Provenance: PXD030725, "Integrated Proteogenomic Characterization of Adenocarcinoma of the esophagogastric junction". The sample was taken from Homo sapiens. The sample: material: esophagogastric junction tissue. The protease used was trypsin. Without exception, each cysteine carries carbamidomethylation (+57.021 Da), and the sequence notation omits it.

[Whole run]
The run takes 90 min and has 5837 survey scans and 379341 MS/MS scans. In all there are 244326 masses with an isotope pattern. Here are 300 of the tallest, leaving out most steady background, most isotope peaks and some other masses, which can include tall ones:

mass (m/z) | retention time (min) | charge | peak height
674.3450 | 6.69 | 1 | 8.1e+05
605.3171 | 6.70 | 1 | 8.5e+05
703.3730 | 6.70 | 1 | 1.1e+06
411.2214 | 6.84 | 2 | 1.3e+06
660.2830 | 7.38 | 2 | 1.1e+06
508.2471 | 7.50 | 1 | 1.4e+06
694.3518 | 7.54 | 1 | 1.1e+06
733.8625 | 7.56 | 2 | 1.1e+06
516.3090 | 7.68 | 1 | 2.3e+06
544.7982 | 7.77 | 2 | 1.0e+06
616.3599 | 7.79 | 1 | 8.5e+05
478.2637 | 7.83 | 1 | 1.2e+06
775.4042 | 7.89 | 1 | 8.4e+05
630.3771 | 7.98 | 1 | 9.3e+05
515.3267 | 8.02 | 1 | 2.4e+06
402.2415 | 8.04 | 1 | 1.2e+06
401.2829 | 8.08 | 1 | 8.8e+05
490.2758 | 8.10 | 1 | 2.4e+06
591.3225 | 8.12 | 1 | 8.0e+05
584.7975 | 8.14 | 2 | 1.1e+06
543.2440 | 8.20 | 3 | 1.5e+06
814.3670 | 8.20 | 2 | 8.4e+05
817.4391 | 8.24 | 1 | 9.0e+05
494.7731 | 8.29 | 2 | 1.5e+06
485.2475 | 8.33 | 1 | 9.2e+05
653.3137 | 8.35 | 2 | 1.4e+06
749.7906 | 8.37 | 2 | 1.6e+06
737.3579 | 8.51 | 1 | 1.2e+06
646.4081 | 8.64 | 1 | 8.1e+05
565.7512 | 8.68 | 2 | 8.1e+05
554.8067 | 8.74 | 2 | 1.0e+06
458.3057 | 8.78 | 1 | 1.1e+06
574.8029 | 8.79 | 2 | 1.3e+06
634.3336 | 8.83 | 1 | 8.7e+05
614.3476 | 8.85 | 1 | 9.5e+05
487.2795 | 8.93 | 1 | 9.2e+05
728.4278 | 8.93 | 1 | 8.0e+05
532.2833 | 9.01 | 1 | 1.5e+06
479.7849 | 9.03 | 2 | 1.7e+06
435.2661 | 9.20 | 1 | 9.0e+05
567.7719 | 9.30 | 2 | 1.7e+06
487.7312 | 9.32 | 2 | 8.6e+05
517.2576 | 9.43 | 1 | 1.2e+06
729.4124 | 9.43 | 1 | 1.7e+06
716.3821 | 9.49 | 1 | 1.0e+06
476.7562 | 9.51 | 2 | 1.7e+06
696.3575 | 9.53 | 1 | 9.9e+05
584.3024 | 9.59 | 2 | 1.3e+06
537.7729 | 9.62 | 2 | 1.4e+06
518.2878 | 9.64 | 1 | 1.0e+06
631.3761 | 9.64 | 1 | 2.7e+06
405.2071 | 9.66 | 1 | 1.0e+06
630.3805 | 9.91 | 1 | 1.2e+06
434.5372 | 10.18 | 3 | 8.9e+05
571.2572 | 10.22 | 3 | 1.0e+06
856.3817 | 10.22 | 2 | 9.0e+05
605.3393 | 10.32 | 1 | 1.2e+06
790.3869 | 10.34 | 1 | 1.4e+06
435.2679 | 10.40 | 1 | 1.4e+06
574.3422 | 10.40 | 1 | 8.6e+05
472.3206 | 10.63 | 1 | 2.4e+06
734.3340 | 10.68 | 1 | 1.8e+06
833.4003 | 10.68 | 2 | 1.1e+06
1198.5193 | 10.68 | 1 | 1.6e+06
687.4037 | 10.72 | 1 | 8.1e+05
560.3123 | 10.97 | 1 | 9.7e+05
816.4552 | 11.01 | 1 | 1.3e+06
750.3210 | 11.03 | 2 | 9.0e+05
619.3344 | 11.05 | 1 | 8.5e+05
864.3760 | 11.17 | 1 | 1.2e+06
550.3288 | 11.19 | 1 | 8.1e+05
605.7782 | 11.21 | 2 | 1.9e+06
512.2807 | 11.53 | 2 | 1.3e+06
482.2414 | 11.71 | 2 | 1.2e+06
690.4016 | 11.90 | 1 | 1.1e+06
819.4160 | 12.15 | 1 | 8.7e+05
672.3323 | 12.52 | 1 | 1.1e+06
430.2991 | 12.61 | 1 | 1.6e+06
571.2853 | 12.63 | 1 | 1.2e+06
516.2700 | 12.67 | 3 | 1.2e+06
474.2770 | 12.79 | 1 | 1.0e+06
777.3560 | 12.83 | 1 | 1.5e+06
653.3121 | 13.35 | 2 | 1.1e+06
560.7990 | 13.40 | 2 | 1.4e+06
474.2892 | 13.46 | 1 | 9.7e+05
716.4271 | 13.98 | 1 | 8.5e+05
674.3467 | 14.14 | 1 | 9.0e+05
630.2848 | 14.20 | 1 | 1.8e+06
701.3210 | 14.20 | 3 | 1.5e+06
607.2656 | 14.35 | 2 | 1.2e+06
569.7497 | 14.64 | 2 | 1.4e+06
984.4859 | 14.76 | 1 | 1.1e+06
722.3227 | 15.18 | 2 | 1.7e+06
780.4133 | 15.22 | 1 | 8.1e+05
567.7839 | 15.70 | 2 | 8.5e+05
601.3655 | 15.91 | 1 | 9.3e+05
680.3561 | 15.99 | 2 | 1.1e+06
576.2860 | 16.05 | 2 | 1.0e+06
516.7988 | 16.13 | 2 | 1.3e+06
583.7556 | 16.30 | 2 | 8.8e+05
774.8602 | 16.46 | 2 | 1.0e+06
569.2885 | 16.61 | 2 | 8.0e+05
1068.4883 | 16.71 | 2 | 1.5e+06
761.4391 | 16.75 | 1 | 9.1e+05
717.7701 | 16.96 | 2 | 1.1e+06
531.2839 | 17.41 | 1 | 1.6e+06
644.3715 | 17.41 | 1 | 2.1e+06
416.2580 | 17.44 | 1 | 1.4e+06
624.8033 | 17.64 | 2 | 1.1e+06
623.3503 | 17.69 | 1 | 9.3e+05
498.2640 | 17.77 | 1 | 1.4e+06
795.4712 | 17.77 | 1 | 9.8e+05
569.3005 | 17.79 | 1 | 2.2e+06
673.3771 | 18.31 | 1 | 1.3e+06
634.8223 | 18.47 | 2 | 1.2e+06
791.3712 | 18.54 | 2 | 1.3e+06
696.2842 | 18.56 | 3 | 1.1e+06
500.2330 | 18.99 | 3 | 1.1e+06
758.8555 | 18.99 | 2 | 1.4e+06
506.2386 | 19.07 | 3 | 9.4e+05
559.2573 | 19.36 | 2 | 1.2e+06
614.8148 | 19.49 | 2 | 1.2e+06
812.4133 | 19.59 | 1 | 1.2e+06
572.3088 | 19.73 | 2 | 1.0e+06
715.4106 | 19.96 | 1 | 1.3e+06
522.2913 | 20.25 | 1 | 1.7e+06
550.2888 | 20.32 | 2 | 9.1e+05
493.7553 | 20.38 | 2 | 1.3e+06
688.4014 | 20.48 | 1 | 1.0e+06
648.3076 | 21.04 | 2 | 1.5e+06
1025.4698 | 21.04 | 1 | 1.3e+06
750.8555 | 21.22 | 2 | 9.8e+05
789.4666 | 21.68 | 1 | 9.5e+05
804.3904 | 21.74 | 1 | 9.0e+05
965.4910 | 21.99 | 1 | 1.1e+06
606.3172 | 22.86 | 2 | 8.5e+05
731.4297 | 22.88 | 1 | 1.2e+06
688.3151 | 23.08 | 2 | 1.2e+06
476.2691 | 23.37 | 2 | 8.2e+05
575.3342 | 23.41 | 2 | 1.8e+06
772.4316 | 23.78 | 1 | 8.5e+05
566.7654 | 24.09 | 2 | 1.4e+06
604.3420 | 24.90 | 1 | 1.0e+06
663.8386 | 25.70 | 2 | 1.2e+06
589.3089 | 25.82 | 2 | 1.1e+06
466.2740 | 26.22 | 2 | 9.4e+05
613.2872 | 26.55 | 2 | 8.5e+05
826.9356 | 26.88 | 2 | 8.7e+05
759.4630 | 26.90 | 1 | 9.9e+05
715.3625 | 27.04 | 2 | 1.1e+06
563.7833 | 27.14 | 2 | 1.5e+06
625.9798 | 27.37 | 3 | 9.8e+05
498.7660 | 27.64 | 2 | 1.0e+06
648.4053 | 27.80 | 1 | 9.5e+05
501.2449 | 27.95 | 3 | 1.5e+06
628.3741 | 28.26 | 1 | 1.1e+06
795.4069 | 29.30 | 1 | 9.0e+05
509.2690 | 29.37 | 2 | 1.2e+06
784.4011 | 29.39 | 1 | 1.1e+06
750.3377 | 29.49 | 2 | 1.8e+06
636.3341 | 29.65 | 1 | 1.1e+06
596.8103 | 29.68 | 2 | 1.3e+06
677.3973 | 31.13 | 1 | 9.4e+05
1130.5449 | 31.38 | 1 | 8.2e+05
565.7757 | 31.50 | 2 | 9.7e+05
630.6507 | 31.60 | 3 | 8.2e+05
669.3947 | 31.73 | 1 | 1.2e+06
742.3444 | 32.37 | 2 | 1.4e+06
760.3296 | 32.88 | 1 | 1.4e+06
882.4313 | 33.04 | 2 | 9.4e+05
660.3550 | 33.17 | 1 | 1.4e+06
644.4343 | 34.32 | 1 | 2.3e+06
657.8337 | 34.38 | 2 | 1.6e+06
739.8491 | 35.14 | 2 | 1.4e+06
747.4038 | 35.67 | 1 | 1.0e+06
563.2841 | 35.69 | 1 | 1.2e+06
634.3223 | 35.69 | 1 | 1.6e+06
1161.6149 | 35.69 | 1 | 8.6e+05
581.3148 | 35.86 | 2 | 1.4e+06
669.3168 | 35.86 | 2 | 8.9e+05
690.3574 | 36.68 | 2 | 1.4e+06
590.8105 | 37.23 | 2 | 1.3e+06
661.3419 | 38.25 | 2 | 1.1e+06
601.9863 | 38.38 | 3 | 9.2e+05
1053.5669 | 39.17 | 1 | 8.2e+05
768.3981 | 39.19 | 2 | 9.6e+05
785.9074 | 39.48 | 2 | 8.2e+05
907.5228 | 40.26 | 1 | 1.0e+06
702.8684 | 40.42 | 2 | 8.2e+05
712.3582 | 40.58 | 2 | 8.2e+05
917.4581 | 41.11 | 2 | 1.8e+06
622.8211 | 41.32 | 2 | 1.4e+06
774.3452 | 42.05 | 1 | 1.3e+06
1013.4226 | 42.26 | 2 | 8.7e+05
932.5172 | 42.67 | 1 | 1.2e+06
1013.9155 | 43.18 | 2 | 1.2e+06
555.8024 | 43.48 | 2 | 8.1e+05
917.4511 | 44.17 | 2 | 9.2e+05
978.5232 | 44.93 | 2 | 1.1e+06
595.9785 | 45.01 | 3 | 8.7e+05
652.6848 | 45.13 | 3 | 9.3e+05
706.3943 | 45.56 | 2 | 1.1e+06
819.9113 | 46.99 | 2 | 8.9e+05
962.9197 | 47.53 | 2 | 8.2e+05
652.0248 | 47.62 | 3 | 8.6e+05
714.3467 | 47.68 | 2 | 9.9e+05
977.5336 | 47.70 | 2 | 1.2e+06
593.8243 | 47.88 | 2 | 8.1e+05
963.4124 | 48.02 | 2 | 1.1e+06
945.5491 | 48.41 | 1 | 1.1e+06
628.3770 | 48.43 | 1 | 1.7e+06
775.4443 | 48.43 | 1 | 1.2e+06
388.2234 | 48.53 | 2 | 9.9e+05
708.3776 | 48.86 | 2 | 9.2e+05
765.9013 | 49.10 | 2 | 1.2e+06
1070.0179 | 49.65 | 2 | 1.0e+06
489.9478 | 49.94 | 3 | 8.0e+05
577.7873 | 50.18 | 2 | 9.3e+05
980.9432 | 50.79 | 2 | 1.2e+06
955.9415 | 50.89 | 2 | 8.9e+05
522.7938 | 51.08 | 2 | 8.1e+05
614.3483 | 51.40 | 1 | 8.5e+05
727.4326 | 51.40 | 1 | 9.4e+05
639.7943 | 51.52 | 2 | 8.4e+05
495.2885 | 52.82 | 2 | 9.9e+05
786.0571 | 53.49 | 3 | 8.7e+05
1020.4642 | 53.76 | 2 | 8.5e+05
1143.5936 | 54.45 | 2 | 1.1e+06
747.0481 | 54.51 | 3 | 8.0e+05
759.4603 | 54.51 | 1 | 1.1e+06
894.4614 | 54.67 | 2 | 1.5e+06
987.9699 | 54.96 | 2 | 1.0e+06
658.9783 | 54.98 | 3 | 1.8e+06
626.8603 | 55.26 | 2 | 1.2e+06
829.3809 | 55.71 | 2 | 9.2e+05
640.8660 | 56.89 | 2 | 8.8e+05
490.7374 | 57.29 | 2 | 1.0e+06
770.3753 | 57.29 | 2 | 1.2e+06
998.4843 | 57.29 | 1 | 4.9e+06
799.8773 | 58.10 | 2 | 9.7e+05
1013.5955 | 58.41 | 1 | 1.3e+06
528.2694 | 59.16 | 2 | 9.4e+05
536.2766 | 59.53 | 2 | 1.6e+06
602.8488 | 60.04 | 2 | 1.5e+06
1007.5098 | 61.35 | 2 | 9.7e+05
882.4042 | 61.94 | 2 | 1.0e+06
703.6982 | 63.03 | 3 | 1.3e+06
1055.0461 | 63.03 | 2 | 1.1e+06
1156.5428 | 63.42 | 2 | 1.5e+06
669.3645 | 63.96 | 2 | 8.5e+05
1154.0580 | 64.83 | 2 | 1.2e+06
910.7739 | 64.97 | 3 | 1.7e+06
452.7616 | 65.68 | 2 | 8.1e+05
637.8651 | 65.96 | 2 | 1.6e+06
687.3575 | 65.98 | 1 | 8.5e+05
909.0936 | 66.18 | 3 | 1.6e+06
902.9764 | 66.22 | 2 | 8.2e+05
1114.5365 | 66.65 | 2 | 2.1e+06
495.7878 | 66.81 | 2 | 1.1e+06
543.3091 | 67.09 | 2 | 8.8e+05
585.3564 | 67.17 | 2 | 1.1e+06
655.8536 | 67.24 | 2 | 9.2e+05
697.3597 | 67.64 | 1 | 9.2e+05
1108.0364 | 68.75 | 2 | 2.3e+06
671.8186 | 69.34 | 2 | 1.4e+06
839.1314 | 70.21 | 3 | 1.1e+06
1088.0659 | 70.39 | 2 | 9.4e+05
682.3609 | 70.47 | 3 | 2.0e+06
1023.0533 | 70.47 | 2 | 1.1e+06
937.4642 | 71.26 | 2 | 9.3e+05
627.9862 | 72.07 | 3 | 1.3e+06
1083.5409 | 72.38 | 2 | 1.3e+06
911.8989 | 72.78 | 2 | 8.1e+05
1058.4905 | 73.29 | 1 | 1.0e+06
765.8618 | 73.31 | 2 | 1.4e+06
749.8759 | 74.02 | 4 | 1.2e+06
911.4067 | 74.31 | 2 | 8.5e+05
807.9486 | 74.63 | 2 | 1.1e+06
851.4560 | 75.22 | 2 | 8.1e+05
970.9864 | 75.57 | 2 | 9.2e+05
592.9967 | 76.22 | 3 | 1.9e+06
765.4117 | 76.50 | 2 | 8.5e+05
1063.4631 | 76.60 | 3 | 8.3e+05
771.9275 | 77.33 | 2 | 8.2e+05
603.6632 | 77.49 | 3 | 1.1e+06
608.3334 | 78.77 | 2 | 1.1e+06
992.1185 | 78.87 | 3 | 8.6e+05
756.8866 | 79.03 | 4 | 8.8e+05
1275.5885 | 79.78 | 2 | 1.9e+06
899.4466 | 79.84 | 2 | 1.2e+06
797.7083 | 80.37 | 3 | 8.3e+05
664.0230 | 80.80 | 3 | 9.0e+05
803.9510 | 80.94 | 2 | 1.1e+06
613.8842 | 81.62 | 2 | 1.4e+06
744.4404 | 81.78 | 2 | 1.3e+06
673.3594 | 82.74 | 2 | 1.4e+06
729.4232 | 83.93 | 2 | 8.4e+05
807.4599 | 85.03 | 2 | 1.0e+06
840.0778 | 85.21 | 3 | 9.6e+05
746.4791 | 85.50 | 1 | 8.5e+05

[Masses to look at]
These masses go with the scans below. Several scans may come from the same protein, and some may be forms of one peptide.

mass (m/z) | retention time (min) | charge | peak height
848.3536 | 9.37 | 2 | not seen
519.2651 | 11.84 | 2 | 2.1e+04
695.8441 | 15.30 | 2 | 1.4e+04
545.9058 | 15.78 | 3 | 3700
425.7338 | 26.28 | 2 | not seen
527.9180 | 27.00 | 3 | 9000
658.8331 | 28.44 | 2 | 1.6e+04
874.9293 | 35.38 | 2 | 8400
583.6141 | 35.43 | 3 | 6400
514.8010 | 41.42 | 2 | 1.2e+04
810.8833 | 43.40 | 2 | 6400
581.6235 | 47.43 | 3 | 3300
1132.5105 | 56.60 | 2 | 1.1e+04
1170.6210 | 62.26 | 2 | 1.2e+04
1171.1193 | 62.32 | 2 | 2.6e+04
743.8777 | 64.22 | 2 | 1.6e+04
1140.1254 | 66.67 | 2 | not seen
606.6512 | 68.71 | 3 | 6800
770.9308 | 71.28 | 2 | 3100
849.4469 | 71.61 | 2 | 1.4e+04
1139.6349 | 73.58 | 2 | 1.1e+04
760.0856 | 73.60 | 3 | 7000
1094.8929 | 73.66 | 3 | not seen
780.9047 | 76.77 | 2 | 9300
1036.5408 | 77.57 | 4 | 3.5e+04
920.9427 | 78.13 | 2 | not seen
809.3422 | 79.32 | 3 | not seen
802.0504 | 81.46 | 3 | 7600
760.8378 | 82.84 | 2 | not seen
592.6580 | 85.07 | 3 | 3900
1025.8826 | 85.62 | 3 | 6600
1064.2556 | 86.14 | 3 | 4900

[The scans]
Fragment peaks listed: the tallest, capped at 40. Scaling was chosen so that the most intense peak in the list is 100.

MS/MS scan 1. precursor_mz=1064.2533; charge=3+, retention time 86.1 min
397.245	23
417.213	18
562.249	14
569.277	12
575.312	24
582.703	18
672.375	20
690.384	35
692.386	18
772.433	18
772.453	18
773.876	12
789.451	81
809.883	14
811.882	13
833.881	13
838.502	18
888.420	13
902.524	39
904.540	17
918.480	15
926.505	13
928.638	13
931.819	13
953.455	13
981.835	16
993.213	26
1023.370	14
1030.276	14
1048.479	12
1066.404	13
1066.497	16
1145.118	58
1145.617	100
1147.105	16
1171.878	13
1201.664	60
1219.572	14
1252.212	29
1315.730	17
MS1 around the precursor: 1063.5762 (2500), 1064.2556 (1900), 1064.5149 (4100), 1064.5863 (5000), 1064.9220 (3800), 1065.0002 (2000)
Leading candidate: ITSLFQVLPQQVSIEAIQEVEMLPRPPK [60%]
Assignments:
- 838.50: y7
- 1145.12: y20²⁺
- 1201.66: y21²⁺
- 690.38: b6
- 789.45: b7
- 902.52: b8
- 397.25: b4-H2O
- 672.38: b6-H2O
- 772.43: b7-NH3
- 1145.62: y20²⁺ iso1

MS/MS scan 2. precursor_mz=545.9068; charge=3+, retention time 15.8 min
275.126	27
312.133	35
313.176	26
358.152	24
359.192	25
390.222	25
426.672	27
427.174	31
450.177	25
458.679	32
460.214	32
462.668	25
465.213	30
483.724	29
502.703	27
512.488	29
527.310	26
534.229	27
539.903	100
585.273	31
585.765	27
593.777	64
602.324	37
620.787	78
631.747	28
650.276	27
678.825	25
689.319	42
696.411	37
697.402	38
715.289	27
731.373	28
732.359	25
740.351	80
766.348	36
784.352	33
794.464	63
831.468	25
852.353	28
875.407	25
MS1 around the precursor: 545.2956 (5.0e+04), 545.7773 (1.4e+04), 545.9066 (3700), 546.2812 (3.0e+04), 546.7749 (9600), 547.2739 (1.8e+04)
Leading candidate: EEHFQLHHQMHY [60%]
Assignments:
- 450.18: y3
- 715.29: y5
- 358.15: y5²⁺
- 852.35: y6
- 620.79: y9²⁺
- 689.32: y10²⁺
- 784.35: b6
- 593.78: b9²⁺
- 766.35: b6-H2O
- 650.28: b10-H2O²⁺
- 539.90: prec-H2O³⁺

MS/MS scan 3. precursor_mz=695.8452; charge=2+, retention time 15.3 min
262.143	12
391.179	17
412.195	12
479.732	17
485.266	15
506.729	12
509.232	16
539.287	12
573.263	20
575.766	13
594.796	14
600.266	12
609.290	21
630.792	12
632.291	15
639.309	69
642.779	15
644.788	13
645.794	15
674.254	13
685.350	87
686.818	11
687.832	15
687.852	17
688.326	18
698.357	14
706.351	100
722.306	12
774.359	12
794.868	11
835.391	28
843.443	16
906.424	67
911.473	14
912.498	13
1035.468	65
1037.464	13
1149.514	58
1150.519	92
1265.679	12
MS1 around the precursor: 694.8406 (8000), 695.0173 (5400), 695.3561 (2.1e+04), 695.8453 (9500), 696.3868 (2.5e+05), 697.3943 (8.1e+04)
Leading candidate: IKNEAEPEFASR [99%]
Assignments:
- 609.29: y5
- 706.35: y6
- 835.39: y7
- 906.42: y8
- 1035.47: y9
- 1149.51: y10
- 639.31: y11²⁺
- 485.27: b4
- 685.35: b6
- 509.23: y9-H2O²⁺
- 630.79: y11-NH3²⁺
- 539.29: b5-NH3

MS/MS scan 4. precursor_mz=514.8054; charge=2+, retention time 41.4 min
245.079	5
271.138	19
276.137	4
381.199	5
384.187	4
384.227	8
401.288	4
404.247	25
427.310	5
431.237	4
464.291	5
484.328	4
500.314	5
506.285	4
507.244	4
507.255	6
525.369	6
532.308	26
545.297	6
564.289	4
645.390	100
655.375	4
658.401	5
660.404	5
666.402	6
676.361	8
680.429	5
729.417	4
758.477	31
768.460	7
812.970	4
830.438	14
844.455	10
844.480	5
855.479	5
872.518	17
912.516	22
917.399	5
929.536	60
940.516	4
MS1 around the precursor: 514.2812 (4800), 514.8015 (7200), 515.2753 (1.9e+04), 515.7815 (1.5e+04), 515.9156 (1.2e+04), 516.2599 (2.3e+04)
Leading candidate: VGNILQLGSK [99%]
Assignments:
- 404.25: y4
- 532.31: y5
- 645.39: y6
- 758.48: y7
- 872.52: y8
- 929.54: y9
- 271.14: b3
- 384.23: b4
- 855.48: y8-NH3
- 912.52: y9-NH3
- 506.29: prec-NH3²⁺

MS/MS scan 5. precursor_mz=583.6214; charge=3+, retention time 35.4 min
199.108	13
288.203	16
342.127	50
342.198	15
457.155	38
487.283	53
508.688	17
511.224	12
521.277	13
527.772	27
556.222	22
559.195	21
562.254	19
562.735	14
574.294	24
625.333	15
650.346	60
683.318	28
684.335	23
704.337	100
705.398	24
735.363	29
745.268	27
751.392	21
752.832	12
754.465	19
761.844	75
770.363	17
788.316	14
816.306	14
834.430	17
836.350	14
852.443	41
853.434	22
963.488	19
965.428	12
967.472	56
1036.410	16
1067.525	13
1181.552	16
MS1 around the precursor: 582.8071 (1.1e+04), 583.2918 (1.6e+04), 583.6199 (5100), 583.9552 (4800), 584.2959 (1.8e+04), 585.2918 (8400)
Leading candidate: LLDPEDVDTTYPDKK [99%]
Assignments:
- 487.28: y4
- 650.35: y5
- 751.39: y6
- 852.44: y7
- 967.47: y8
- 1181.55: y10
- 704.34: y12²⁺
- 761.84: y13²⁺
- 342.20: b3
- 683.32: b6
- 834.43: y7-H2O
- 752.83: y13-H2O²⁺
- 342.13: internal DPE
- 457.16: internal DPED
- 556.22: internal PEDVD

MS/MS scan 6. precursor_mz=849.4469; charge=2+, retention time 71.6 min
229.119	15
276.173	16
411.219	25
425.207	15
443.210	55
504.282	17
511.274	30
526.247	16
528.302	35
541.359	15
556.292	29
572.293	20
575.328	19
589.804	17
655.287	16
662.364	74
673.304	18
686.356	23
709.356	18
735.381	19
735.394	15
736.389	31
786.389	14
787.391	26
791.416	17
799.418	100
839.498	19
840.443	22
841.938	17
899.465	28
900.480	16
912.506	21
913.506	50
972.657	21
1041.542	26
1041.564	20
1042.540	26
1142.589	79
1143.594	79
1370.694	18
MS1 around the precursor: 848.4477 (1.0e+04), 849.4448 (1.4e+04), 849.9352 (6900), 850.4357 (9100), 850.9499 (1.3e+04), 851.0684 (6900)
Leading candidate: LDVDITELHSWITR [99%]
Assignments:
- 575.33: y4
- 662.36: y5
- 799.42: y6
- 912.51: y7
- 1041.54: y8
- 1142.59: y9
- 1370.69: y11
- 735.39: y12²⁺
- 229.12: b2
- 443.21: b4
- 556.29: b5
- 786.39: b7
- 899.47: b8
- 425.21: b4-H2O
- 528.30: a5
- 840.44: prec-H2O²⁺
- 1042.54: y8 iso1
- 1143.59: y9 iso1

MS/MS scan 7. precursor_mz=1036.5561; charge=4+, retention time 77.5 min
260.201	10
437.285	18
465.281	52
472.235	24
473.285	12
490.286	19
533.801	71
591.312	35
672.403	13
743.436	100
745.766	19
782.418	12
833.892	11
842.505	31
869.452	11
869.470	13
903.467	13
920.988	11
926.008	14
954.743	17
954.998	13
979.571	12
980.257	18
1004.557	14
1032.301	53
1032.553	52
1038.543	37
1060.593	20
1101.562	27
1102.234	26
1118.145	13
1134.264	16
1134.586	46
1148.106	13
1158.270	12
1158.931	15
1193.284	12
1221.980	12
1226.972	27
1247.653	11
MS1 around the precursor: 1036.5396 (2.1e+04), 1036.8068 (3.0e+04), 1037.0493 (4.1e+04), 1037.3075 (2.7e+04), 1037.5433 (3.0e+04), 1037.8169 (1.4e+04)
Leading candidate: LEVENQAKRLLEQGLETQNPTQVGTALQVFYNLGTLK [50%]
Assignments:
- 260.20: y2
- 1032.55: y19²⁺
- 926.01: b16²⁺
- 1032.30: prec-NH3⁴⁺

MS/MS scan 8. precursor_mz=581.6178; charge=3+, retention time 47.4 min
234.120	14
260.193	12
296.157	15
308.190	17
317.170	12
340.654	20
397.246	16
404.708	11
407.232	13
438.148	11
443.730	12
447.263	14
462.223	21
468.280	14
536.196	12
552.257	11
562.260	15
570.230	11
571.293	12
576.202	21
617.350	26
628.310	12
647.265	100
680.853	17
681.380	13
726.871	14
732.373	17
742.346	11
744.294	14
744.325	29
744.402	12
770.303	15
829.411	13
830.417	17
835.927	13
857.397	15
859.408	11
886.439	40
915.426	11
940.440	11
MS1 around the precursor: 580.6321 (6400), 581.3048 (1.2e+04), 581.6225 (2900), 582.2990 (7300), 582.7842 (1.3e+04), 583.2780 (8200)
Leading candidate: KMEEEPLGPDLEDLK [90%]
Assignments:
- 260.19: y2
- 617.35: y5
- 732.37: y6
- 829.41: y7
- 886.44: y8
- 443.73: y8²⁺
- 647.27: b5
- 744.33: b6
- 857.40: b7
- 742.35: b13²⁺

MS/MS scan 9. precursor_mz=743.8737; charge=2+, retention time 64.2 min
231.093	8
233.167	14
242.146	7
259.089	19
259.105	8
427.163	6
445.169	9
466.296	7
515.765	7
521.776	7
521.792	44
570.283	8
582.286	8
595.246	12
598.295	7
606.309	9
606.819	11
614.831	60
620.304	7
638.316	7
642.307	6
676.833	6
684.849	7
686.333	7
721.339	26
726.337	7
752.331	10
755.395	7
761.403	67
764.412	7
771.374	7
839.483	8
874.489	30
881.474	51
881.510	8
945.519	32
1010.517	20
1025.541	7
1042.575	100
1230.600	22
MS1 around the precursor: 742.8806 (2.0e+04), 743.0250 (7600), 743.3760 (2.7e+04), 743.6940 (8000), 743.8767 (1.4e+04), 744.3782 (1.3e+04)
Leading candidate: EEWPALGDSEILK [90%]
Assignments:
- 761.40: y7
- 874.49: y8
- 945.52: y9
- 1042.58: y10
- 521.79: y10²⁺
- 614.83: y11²⁺
- 259.09: b2
- 445.17: b3
- 726.34: b6
- 1025.54: y10-NH3
- 606.31: y11-NH3²⁺
- 427.16: b3-H2O
- 595.25: b5-H2O

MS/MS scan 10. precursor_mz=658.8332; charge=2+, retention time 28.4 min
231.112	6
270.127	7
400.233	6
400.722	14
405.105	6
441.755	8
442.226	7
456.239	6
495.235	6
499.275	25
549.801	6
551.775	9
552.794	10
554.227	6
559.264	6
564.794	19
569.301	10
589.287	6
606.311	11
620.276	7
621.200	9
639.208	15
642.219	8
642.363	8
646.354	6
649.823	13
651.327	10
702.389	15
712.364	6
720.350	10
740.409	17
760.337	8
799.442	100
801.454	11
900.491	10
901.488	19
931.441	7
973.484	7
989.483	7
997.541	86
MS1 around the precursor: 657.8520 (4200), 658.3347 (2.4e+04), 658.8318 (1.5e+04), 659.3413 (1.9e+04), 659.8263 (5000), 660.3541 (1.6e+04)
Leading candidate: STMPTPGNTAALR [90%]
Assignments:
- 702.39: y7
- 799.44: y8
- 900.49: y9
- 997.54: y10
- 499.28: y10²⁺
- 564.79: y11²⁺
- 606.31: y12-H2O²⁺

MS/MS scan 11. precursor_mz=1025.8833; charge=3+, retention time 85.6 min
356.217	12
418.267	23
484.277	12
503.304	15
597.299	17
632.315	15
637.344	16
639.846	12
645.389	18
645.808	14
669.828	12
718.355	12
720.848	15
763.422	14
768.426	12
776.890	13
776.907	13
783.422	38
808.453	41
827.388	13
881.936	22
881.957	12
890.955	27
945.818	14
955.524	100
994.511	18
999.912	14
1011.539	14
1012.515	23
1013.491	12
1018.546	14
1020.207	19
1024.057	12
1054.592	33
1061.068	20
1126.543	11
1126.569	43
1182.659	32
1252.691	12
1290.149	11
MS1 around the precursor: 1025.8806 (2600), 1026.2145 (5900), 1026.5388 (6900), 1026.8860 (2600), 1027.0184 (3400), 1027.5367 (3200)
Leading candidate: LLEQGLETQNPTQVGTALQVFYNLGTLK [90%]
Assignments:
- 418.27: y4
- 645.39: y6
- 808.45: y7
- 955.52: y8
- 1054.59: y9
- 1182.66: y10
- 356.22: b3
- 484.28: b4
- 783.42: b7
- 1012.52: b9
- 1126.57: b10
- 639.85: y11-NH3²⁺
- 1024.06: y19-NH3²⁺
- 637.34: b6-NH3
- 994.51: b9-H2O
- 1020.21: prec-NH3³⁺

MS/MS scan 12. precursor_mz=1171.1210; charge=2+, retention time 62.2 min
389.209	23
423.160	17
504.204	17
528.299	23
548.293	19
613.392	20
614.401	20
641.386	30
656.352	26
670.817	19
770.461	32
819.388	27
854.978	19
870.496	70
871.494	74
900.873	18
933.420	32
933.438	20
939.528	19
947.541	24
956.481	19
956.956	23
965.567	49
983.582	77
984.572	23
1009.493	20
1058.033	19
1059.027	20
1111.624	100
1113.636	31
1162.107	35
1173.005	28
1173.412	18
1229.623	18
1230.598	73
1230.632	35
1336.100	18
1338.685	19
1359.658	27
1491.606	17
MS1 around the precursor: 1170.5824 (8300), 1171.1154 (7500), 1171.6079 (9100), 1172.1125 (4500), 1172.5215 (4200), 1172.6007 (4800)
Leading candidate: LLVSDIQTIQPSLNSVN[Deamidated]EGGQK [55%]
Assignments:
- 389.21: y4
- 819.39: y8
- 933.42: y9
- 1230.60: y12
- 1058.03: y20²⁺
- 528.30: b5
- 641.39: b6
- 870.50: b8
- 983.58: b9
- 1111.62: b10
- 670.82: y13-H2O²⁺
- 956.48: y18-NH3²⁺
- 965.57: b9-H2O
- 613.39: a6
- 1162.11: prec-H2O²⁺
- 871.49: b8 iso1

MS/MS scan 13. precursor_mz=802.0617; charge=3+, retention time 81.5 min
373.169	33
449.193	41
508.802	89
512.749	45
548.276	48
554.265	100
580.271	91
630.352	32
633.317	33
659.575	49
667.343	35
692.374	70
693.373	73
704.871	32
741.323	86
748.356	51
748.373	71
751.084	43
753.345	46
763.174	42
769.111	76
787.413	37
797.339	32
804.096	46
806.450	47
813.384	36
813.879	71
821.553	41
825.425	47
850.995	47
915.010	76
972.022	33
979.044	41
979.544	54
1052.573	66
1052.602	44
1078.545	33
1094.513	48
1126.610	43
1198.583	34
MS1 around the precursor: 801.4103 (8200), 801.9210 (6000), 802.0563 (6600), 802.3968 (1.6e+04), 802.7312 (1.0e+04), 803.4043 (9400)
Leading candidate: HVEDVPAFQ[Deamidated]ALGSLNDLQFFR [10%] / HVEDVPAFQALGSLN[Deamidated]DLQFFR [10%] / HVEDVPAFQALGSLNDLQFFR picked at isotope +1 [5%]
Assignments under the best match:
- 825.43: y6
- 1052.57: y8
- 580.27: b5
- 748.36: b7
- 512.75: b9²⁺
- 633.32: b12²⁺
- 693.37: y5-NH3

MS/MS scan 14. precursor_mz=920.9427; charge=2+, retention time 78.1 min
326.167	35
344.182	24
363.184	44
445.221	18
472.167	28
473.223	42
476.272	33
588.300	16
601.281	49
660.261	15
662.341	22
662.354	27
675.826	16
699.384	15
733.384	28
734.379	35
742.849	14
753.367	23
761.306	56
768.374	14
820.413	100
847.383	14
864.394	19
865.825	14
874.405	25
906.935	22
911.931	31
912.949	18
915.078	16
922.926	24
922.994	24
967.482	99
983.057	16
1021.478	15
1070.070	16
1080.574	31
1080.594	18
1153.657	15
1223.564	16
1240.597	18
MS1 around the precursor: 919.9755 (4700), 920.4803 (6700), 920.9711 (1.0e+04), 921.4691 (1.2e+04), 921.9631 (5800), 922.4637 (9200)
Leading candidate: LTEEQCLFSAWLSEK [99%]
Assignments:
- 363.18: y3
- 476.27: y4
- 662.35: y5
- 733.38: y6
- 820.41: y7
- 967.48: y8
- 1080.57: y9
- 1240.60: y10
- 864.39: y14²⁺
- 344.18: b3
- 473.22: b4
- 601.28: b5
- 761.31: b6
- 874.41: b7
- 1021.48: b8
- 1223.56: y10-NH3
- 675.83: y11-H2O²⁺
- 326.17: b3-H2O
- 911.93: prec-H2O²⁺

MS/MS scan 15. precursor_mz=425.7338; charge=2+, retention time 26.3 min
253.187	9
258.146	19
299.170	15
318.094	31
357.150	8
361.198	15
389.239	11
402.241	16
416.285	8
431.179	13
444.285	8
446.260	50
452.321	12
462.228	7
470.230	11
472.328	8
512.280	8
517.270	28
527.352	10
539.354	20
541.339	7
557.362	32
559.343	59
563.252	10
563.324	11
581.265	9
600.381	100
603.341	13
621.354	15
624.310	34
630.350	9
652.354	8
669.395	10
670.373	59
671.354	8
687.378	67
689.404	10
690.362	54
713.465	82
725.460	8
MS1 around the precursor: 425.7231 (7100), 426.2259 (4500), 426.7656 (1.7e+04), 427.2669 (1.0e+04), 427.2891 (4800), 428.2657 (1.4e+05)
Leading candidate: YQLGIEK [90%]
Assignments:
- 389.24: y3
- 446.26: y4
- 559.34: y5
- 462.23: b4
- 258.15: y2-H2O
- 541.34: y5-H2O
- 669.40: y6-H2O
- 670.37: y6-NH3
- 299.17: internal QLG

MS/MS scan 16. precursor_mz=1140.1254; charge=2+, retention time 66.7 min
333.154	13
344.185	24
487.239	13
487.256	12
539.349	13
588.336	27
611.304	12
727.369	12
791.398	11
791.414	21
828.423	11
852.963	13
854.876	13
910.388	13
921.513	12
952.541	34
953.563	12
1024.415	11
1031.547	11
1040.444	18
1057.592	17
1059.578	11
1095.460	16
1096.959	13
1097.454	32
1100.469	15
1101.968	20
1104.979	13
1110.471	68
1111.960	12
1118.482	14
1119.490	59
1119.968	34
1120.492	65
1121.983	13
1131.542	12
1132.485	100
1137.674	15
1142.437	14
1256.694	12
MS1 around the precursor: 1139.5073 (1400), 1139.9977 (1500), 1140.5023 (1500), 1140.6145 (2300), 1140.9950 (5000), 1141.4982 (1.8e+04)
Leading candidate: LLTESVN[Deamidated]SVIAQAPPVAQEALK [30%]
Assignments:
- 588.34: y5
- 952.54: y9
- 1057.59: b10
- 1256.69: b12

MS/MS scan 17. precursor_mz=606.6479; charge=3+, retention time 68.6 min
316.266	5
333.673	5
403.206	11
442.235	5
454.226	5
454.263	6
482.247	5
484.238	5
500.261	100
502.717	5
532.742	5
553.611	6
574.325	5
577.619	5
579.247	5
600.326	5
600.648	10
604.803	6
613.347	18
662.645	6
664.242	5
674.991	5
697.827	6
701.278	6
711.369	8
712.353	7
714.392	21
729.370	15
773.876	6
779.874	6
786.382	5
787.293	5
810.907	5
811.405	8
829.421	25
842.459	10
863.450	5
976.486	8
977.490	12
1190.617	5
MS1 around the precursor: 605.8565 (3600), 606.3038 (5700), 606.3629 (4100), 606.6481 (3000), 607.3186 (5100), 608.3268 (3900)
Leading candidate: EKELQTIFDTLPPMR [99%]
Assignments:
- 403.21: y3
- 500.26: y4
- 613.35: y5
- 714.39: y6
- 829.42: y7
- 976.49: y8
- 1190.62: y10
- 729.37: b6
- 842.46: b7
- 811.41: y7-H2O
- 711.37: b6-H2O
- 712.35: b6-NH3
- 600.65: prec-H2O³⁺

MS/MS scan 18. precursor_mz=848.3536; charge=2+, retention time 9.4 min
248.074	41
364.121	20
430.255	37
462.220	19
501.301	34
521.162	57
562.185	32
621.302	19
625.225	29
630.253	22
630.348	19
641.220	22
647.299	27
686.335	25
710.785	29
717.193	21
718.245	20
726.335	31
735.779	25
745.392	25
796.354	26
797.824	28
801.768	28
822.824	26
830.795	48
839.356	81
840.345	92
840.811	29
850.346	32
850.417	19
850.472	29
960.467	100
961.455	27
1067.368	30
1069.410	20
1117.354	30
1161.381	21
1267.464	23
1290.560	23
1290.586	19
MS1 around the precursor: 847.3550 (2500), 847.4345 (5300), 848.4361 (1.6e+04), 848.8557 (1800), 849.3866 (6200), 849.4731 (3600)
Leading candidate: SCGTDSQSENEASPVK [90%]
Assignments:
- 501.30: y5
- 630.35: y6
- 960.47: y9
- 1290.59: y12
- 248.07: b2
- 521.16: b5
- 718.25: b7-H2O
- 839.36: prec-H2O²⁺

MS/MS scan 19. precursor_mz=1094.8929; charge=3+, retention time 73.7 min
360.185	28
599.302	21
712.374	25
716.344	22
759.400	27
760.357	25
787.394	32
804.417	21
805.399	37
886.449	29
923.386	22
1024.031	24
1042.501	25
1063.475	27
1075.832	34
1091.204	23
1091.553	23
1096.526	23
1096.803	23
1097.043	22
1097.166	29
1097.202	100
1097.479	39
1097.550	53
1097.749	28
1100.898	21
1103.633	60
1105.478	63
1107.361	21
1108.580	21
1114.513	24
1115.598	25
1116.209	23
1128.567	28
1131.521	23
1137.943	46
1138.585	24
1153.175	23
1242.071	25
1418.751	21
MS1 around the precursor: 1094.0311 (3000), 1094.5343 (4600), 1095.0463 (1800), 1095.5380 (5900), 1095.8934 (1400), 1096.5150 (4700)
Leading candidate: STAQISQAVTTTQPSLTQTTVMETVTTVTTR [55%]
Assignments:
- 1138.59: y10
- 716.34: b7
- 787.39: b8
- 886.45: b9
- 360.19: y3-NH3
- 759.40: a8

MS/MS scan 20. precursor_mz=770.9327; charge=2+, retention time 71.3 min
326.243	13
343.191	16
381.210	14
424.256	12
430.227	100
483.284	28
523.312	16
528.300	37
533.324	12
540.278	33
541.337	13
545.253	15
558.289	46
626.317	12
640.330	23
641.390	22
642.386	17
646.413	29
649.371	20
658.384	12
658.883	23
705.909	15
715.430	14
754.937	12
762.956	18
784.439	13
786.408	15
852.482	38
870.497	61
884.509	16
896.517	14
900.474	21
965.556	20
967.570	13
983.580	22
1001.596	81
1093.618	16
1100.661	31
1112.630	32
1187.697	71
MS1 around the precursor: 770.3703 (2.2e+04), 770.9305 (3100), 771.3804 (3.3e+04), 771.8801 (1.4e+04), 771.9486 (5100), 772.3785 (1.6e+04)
Leading candidate: LLVSDIQTIQPSLN [90%]
Assignments:
- 430.23: y4
- 558.29: y5
- 900.47: y8
- 326.24: b3
- 528.30: b5
- 641.39: b6
- 870.50: b8
- 983.58: b9
- 540.28: y5-H2O
- 852.48: b8-H2O
- 965.56: b9-H2O
- 1093.62: b10-H2O

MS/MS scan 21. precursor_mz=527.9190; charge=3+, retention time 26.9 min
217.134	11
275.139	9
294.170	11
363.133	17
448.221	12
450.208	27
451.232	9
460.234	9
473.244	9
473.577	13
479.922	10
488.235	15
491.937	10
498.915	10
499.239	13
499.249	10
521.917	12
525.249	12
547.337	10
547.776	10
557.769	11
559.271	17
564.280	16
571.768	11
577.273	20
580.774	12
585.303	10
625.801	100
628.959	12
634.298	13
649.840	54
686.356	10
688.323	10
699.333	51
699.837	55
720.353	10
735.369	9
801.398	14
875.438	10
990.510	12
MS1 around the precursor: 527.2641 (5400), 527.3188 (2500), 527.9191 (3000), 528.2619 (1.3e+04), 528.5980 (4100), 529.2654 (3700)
Leading candidate: SPFPSQHLEAPEDK [99%]
Assignments:
- 488.24: y4
- 559.27: y5
- 688.32: y6
- 801.40: y7
- 577.27: y10²⁺
- 625.80: y11²⁺
- 699.33: y12²⁺
- 498.92: y13³⁺
- 547.78: b10²⁺
- 525.25: y9-NH3²⁺
- 521.92: prec-H2O³⁺
- 450.21: internal PSQH
- 451.23: internal HLEA
- 499.25: y13³⁺ iso1
- 699.84: y12²⁺ iso1

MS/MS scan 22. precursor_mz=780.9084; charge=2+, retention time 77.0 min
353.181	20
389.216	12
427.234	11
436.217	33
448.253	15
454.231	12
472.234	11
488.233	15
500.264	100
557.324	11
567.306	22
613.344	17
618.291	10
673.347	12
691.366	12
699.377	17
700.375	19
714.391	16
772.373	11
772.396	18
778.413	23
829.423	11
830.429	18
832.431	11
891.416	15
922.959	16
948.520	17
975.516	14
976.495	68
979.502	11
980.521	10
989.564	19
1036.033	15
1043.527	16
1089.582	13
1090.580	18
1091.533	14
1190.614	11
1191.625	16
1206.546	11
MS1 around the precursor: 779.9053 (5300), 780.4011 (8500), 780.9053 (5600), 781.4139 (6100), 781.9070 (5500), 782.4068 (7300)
Against scan 17, this peptide measures about 257.12 Da lighter. Shared peaks include that scan's y4, y5, y6, y7, y8 and y10.
Leading candidate: ELQTIFDTLPPMR [99%]
Assignments:
- 500.26: y4
- 613.34: y5
- 714.39: y6
- 829.42: y7
- 976.50: y8
- 1089.58: y9
- 1190.61: y10
- 472.23: b4
- 353.18: b3-H2O
- 454.23: b4-H2O
- 567.31: b5-H2O
- 1043.53: b9-H2O
- 772.40: prec-NH3²⁺
- 1191.63: y10 iso1

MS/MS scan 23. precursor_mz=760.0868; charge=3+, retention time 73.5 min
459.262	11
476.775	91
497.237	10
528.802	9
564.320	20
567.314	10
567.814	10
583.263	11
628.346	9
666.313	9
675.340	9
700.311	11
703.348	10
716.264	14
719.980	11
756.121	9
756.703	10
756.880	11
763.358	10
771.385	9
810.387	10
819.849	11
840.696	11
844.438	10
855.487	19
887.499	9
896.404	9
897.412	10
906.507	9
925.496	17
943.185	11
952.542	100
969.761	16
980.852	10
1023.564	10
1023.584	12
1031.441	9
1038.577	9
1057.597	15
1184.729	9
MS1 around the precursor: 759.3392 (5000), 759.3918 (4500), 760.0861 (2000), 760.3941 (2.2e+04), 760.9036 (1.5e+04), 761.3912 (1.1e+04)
Leading candidate: LLTESVNSVIAQAPPVAQEALK [60%]
Assignments:
- 855.49: y8
- 952.54: y9
- 476.78: y9²⁺
- 1023.58: y10
- 844.44: b8
- 567.31: y11-H2O²⁺
- 567.81: y11-NH3²⁺
- 925.50: b9-H2O
- 1038.58: b10-H2O

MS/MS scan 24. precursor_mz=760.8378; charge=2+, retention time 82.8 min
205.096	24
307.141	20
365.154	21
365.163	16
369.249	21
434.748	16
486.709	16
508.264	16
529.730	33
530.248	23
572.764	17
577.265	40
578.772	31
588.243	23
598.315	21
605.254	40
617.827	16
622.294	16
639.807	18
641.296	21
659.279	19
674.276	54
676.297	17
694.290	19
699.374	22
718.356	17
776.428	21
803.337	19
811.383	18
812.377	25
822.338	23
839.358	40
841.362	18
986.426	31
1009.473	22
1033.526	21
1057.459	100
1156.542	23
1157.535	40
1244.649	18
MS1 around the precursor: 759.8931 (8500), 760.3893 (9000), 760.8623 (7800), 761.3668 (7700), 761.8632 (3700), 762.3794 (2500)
Leading candidate: SGPEYASFFAVMGAS [80%]
Assignments:
- 365.15: y4
- 605.25: b6
- 839.36: b8
- 986.43: b9
- 1057.46: b10
- 1156.54: b11
- 811.38: y8-H2O
- 674.28: b7-H2O
- 577.27: a6

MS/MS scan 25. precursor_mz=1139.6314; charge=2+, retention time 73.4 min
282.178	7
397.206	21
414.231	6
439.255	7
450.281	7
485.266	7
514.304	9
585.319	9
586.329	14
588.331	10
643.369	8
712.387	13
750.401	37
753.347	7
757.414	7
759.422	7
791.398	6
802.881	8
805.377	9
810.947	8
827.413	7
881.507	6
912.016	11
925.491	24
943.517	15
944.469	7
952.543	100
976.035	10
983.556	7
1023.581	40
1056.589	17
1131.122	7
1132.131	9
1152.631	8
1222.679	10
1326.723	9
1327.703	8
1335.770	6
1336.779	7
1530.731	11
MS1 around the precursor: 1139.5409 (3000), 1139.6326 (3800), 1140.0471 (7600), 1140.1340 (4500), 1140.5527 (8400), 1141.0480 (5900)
Leading candidate: LLTESVNSVIAQAPPVAQEALK [90%]
Assignments:
- 588.33: y5
- 952.54: y9
- 1023.58: y10
- 1222.68: y12
- 1335.77: y13
- 976.04: y19²⁺
- 643.37: b6
- 757.41: b7
- 943.52: b9
- 1056.59: b10
- 1326.72: b13
- 439.26: b4-H2O
- 827.41: b8-NH3
- 925.49: b9-H2O
- 1131.12: prec-NH3²⁺
- 1336.78: y13 iso1

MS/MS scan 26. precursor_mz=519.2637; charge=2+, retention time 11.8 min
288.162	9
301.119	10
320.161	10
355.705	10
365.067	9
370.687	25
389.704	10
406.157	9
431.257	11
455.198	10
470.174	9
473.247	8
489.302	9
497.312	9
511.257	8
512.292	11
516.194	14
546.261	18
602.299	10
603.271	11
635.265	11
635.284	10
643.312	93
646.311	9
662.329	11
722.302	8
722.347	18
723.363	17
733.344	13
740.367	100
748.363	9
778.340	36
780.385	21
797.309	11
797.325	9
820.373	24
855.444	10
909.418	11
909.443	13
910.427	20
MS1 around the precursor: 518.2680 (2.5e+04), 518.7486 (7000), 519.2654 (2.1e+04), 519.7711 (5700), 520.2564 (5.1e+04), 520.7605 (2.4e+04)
Leading candidate: KEGNFSDLK [90%]
Assignments:
- 723.36: y6
- 780.39: y7
- 909.44: y8
- 778.34: b7

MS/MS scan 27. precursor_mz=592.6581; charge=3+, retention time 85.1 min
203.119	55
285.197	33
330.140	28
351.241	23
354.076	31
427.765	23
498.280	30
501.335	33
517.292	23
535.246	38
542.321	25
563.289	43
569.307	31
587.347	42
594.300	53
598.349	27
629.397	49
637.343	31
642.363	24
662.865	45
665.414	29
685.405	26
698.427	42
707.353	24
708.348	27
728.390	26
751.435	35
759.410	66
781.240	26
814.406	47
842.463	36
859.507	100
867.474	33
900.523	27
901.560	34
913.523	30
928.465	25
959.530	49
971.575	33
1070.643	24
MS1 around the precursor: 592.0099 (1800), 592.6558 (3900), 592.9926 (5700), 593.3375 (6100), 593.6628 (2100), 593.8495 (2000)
Leading candidate: EFAPVYPIMVQLLQK [90%]
Assignments:
- 501.34: y4
- 629.40: y5
- 859.51: y7
- 707.35: b6
- 330.14: b3-H2O

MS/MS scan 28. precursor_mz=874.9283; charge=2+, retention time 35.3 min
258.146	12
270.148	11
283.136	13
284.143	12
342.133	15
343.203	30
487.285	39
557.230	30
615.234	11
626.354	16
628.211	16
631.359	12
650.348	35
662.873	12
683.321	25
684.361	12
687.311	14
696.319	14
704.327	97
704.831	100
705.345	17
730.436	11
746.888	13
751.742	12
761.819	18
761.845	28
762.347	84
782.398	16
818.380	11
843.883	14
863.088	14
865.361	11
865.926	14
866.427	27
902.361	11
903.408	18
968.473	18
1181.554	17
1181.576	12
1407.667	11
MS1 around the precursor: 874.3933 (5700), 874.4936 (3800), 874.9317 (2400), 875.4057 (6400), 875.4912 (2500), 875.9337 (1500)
Same neutral mass as scan 5, at another charge and at about the same time. The peaks in common include that scan's b6, y4, y5, y10, y12²⁺ and y13²⁺.
Leading candidate: LLDPEDVDTTYPDKK [99%]
Assignments:
- 487.29: y4
- 650.35: y5
- 1181.58: y10
- 1407.67: y12
- 704.33: y12²⁺
- 761.85: y13²⁺
- 818.38: y14²⁺
- 683.32: b6
- 782.40: b7
- 865.93: prec-H2O²⁺
- 866.43: prec-NH3²⁺
- 704.83: y12²⁺ iso1

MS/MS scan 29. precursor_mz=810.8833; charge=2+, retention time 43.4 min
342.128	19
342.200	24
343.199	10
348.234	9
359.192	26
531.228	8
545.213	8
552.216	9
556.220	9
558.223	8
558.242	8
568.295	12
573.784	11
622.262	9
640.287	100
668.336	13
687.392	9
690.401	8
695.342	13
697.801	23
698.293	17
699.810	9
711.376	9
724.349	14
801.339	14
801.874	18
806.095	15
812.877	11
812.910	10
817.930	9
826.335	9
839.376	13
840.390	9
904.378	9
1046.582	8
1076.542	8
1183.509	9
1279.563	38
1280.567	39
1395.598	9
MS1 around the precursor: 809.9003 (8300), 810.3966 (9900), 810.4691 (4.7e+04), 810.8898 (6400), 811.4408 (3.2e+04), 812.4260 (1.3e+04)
Compared with scan 28, the neutral mass is about 128.09 Da lighter. Moved by the same mass, divided by the ion's charge: scan 28's y4 to 359.19 (y3 here), y12 to 1279.56 (y11 here), y12²⁺ to 640.29 (y11²⁺ here), y13²⁺ to 697.80 (y12²⁺ here).
Leading candidate: LLDPEDVDTTYPDK [90%]
Assignments:
- 359.19: y3
- 724.35: y6
- 839.38: y7
- 1279.56: y11
- 640.29: y11²⁺
- 697.80: y12²⁺
- 342.20: b3
- 568.30: b5
- 801.87: prec-H2O²⁺
- 342.13: internal DPE
- 556.22: internal PEDVD
- 1280.57: y11 iso1

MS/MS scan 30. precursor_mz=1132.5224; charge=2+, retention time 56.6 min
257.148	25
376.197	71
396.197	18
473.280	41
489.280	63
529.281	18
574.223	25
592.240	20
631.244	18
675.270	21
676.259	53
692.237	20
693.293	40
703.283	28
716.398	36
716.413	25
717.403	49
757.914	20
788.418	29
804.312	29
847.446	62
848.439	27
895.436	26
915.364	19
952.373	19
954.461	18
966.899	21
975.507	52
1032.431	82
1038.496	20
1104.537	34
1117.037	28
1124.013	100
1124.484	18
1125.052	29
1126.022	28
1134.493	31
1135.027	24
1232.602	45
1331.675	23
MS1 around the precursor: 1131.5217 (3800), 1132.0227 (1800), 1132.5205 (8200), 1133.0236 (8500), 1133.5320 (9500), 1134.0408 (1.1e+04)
Leading candidate: LSEDEETEVQEQMNLLNSR [99%]
Assignments:
- 376.20: y3
- 489.28: y4
- 716.40: y6
- 847.45: y7
- 975.51: y8
- 1104.54: y9
- 1232.60: y10
- 1331.68: y11
- 703.28: b6
- 804.31: b7
- 1032.43: b9
- 915.36: b8-H2O
- 1124.01: prec-NH3²⁺

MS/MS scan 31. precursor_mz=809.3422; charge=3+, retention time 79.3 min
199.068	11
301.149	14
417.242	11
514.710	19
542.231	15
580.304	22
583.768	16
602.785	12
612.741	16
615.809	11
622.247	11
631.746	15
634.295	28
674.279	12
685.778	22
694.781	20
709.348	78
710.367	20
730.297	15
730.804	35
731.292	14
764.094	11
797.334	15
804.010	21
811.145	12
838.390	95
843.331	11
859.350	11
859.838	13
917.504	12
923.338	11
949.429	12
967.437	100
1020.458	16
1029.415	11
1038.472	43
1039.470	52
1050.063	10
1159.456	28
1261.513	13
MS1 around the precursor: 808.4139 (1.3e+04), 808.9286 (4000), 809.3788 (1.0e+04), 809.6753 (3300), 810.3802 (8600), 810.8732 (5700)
Leading candidate: DLSEMHEWMTQAEEEYLER [99%]
Assignments:
- 417.24: y3
- 580.30: y4
- 709.35: y5
- 838.39: y6
- 967.44: y7
- 1038.47: y8
- 583.77: y9²⁺
- 634.30: y10²⁺
- 514.71: b8²⁺
- 1159.46: b9
- 694.78: b11²⁺
- 730.30: b12²⁺
- 859.35: b14²⁺
- 949.43: y7-H2O
- 1020.46: y8-H2O
- 685.78: b11-H2O²⁺
- 301.15: internal TQA
- 1039.47: y8 iso1

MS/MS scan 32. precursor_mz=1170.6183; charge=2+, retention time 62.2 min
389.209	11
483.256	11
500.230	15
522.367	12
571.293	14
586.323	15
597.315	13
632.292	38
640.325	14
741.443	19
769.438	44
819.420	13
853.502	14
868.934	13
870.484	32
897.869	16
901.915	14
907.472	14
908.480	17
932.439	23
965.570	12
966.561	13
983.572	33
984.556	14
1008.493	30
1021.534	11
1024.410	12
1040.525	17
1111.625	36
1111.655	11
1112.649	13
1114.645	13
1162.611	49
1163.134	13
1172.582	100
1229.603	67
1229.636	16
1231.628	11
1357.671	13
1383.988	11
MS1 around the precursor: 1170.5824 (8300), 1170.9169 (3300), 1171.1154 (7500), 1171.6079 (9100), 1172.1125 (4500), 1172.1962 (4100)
Compared with scan 20, this peptide measures about 799.37 Da heavier. Shared peaks include that scan's b8 and b9. Shifted by that mass: scan 20's y4 to 1229.60 (y12 here), y5 to 1357.67 (y13 here).
Leading candidate: LLVSDIQTIQPSLNSVNEGGQK [90%]
Assignments:
- 389.21: y4
- 632.29: y6
- 932.44: y9
- 1229.60: y12
- 1357.67: y13
- 769.44: b7
- 870.48: b8
- 983.57: b9
- 1111.63: b10
- 965.57: b9-H2O
- 741.44: a7

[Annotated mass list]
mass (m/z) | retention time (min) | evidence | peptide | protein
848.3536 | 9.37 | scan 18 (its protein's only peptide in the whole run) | SCGTDSQSENEASPVK | ZFAND3 (rests on one peptide)
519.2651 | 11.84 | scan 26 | KEGNFSDLK | DMD
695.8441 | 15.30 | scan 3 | IKNEAEPEFASR | DMD
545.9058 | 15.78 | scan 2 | EEHFQLHHQMHY (uncertain) | DMD, if the peptide is right
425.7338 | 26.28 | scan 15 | YQLGIEK | DMD
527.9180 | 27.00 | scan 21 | SPFPSQHLEAPEDK | DMD
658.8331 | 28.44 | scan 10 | STMPTPGNTAALR | COG5
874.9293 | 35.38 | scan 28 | LLDPEDVDTTYPDKK | DMD
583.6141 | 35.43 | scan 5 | LLDPEDVDTTYPDKK | DMD
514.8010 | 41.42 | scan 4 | VGNILQLGSK | DMD
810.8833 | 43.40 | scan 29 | LLDPEDVDTTYPDK | DMD
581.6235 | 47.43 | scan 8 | KMEEEPLGPDLEDLK | DMD
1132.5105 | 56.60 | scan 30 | LSEDEETEVQEQMNLLNSR | DMD
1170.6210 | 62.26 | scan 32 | LLVSDIQTIQPSLNSVNEGGQK | DMD
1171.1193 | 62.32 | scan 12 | LLVSDIQTIQPSLNSVN[Deamidated]EGGQK (uncertain) | DMD, if the peptide is right
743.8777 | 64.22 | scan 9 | EEWPALGDSEILK | DMD
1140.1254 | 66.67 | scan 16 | LLTESVN[Deamidated]SVIAQAPPVAQEALK (only a guess) | DMD, if the peptide is right
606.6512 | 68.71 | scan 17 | EKELQTIFDTLPPMR | DMD
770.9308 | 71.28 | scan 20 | LLVSDIQTIQPSLN | DMD
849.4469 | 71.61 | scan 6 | LDVDITELHSWITR | DMD
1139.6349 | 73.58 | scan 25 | LLTESVNSVIAQAPPVAQEALK | DMD
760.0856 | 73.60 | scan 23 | LLTESVNSVIAQAPPVAQEALK (uncertain) | DMD, if the peptide is right
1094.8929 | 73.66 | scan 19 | STAQISQAVTTTQPSLTQTTVMETVTTVTTR (uncertain) | DMD, if the peptide is right
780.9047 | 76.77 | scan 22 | ELQTIFDTLPPMR | DMD
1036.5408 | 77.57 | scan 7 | LEVENQAKRLLEQGLETQNPTQVGTALQVFYNLGTLK (only a guess) | COG5, if the peptide is right
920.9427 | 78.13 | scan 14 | LTEEQCLFSAWLSEK | DMD
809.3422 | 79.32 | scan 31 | DLSEMHEWMTQAEEEYLER | DMD
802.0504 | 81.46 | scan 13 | HVEDVPAFQ[Deamidated]ALGSLNDLQFFR (only a guess) | AZGP1, if the peptide is right
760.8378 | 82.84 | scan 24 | SGPEYASFFAVMGAS (uncertain) | ATP6V0C, if the peptide is right
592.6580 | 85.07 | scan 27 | EFAPVYPIMVQLLQK | COG5
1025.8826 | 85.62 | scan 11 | LLEQGLETQNPTQVGTALQVFYNLGTLK | COG5
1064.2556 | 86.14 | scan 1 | ITSLFQVLPQQVSIEAIQEVEMLPRPPK (uncertain) | DMD, if the peptide is right

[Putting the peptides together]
- Scans 3, 4, 5, 6, 8, 9, 14, 15, 17, 20, 21, 22, 25, 26, 28, 29, 30, 31 and 32: 18 peptides of Dystrophin (DMD, P11532). These scans cover residues 205-226, 315-328, 396-405, 412-430, 473-487, 564-578, 724-737, 752-760, 929-943, 1073-1085, 1093-1126, 1165-1183 and 1216-1237 of its 3685 residues. Scans 1, 2, 12, 16, 19 and 23 may belong here too.
- Scans 10, 11 and 27: 3 peptides of Conserved oligomeric Golgi complex subunit 5 (COG5, Q9UP83). These scans cover residues 246-273, 315-327 and 840-854 of its 860 residues. Scan 7 may belong here too.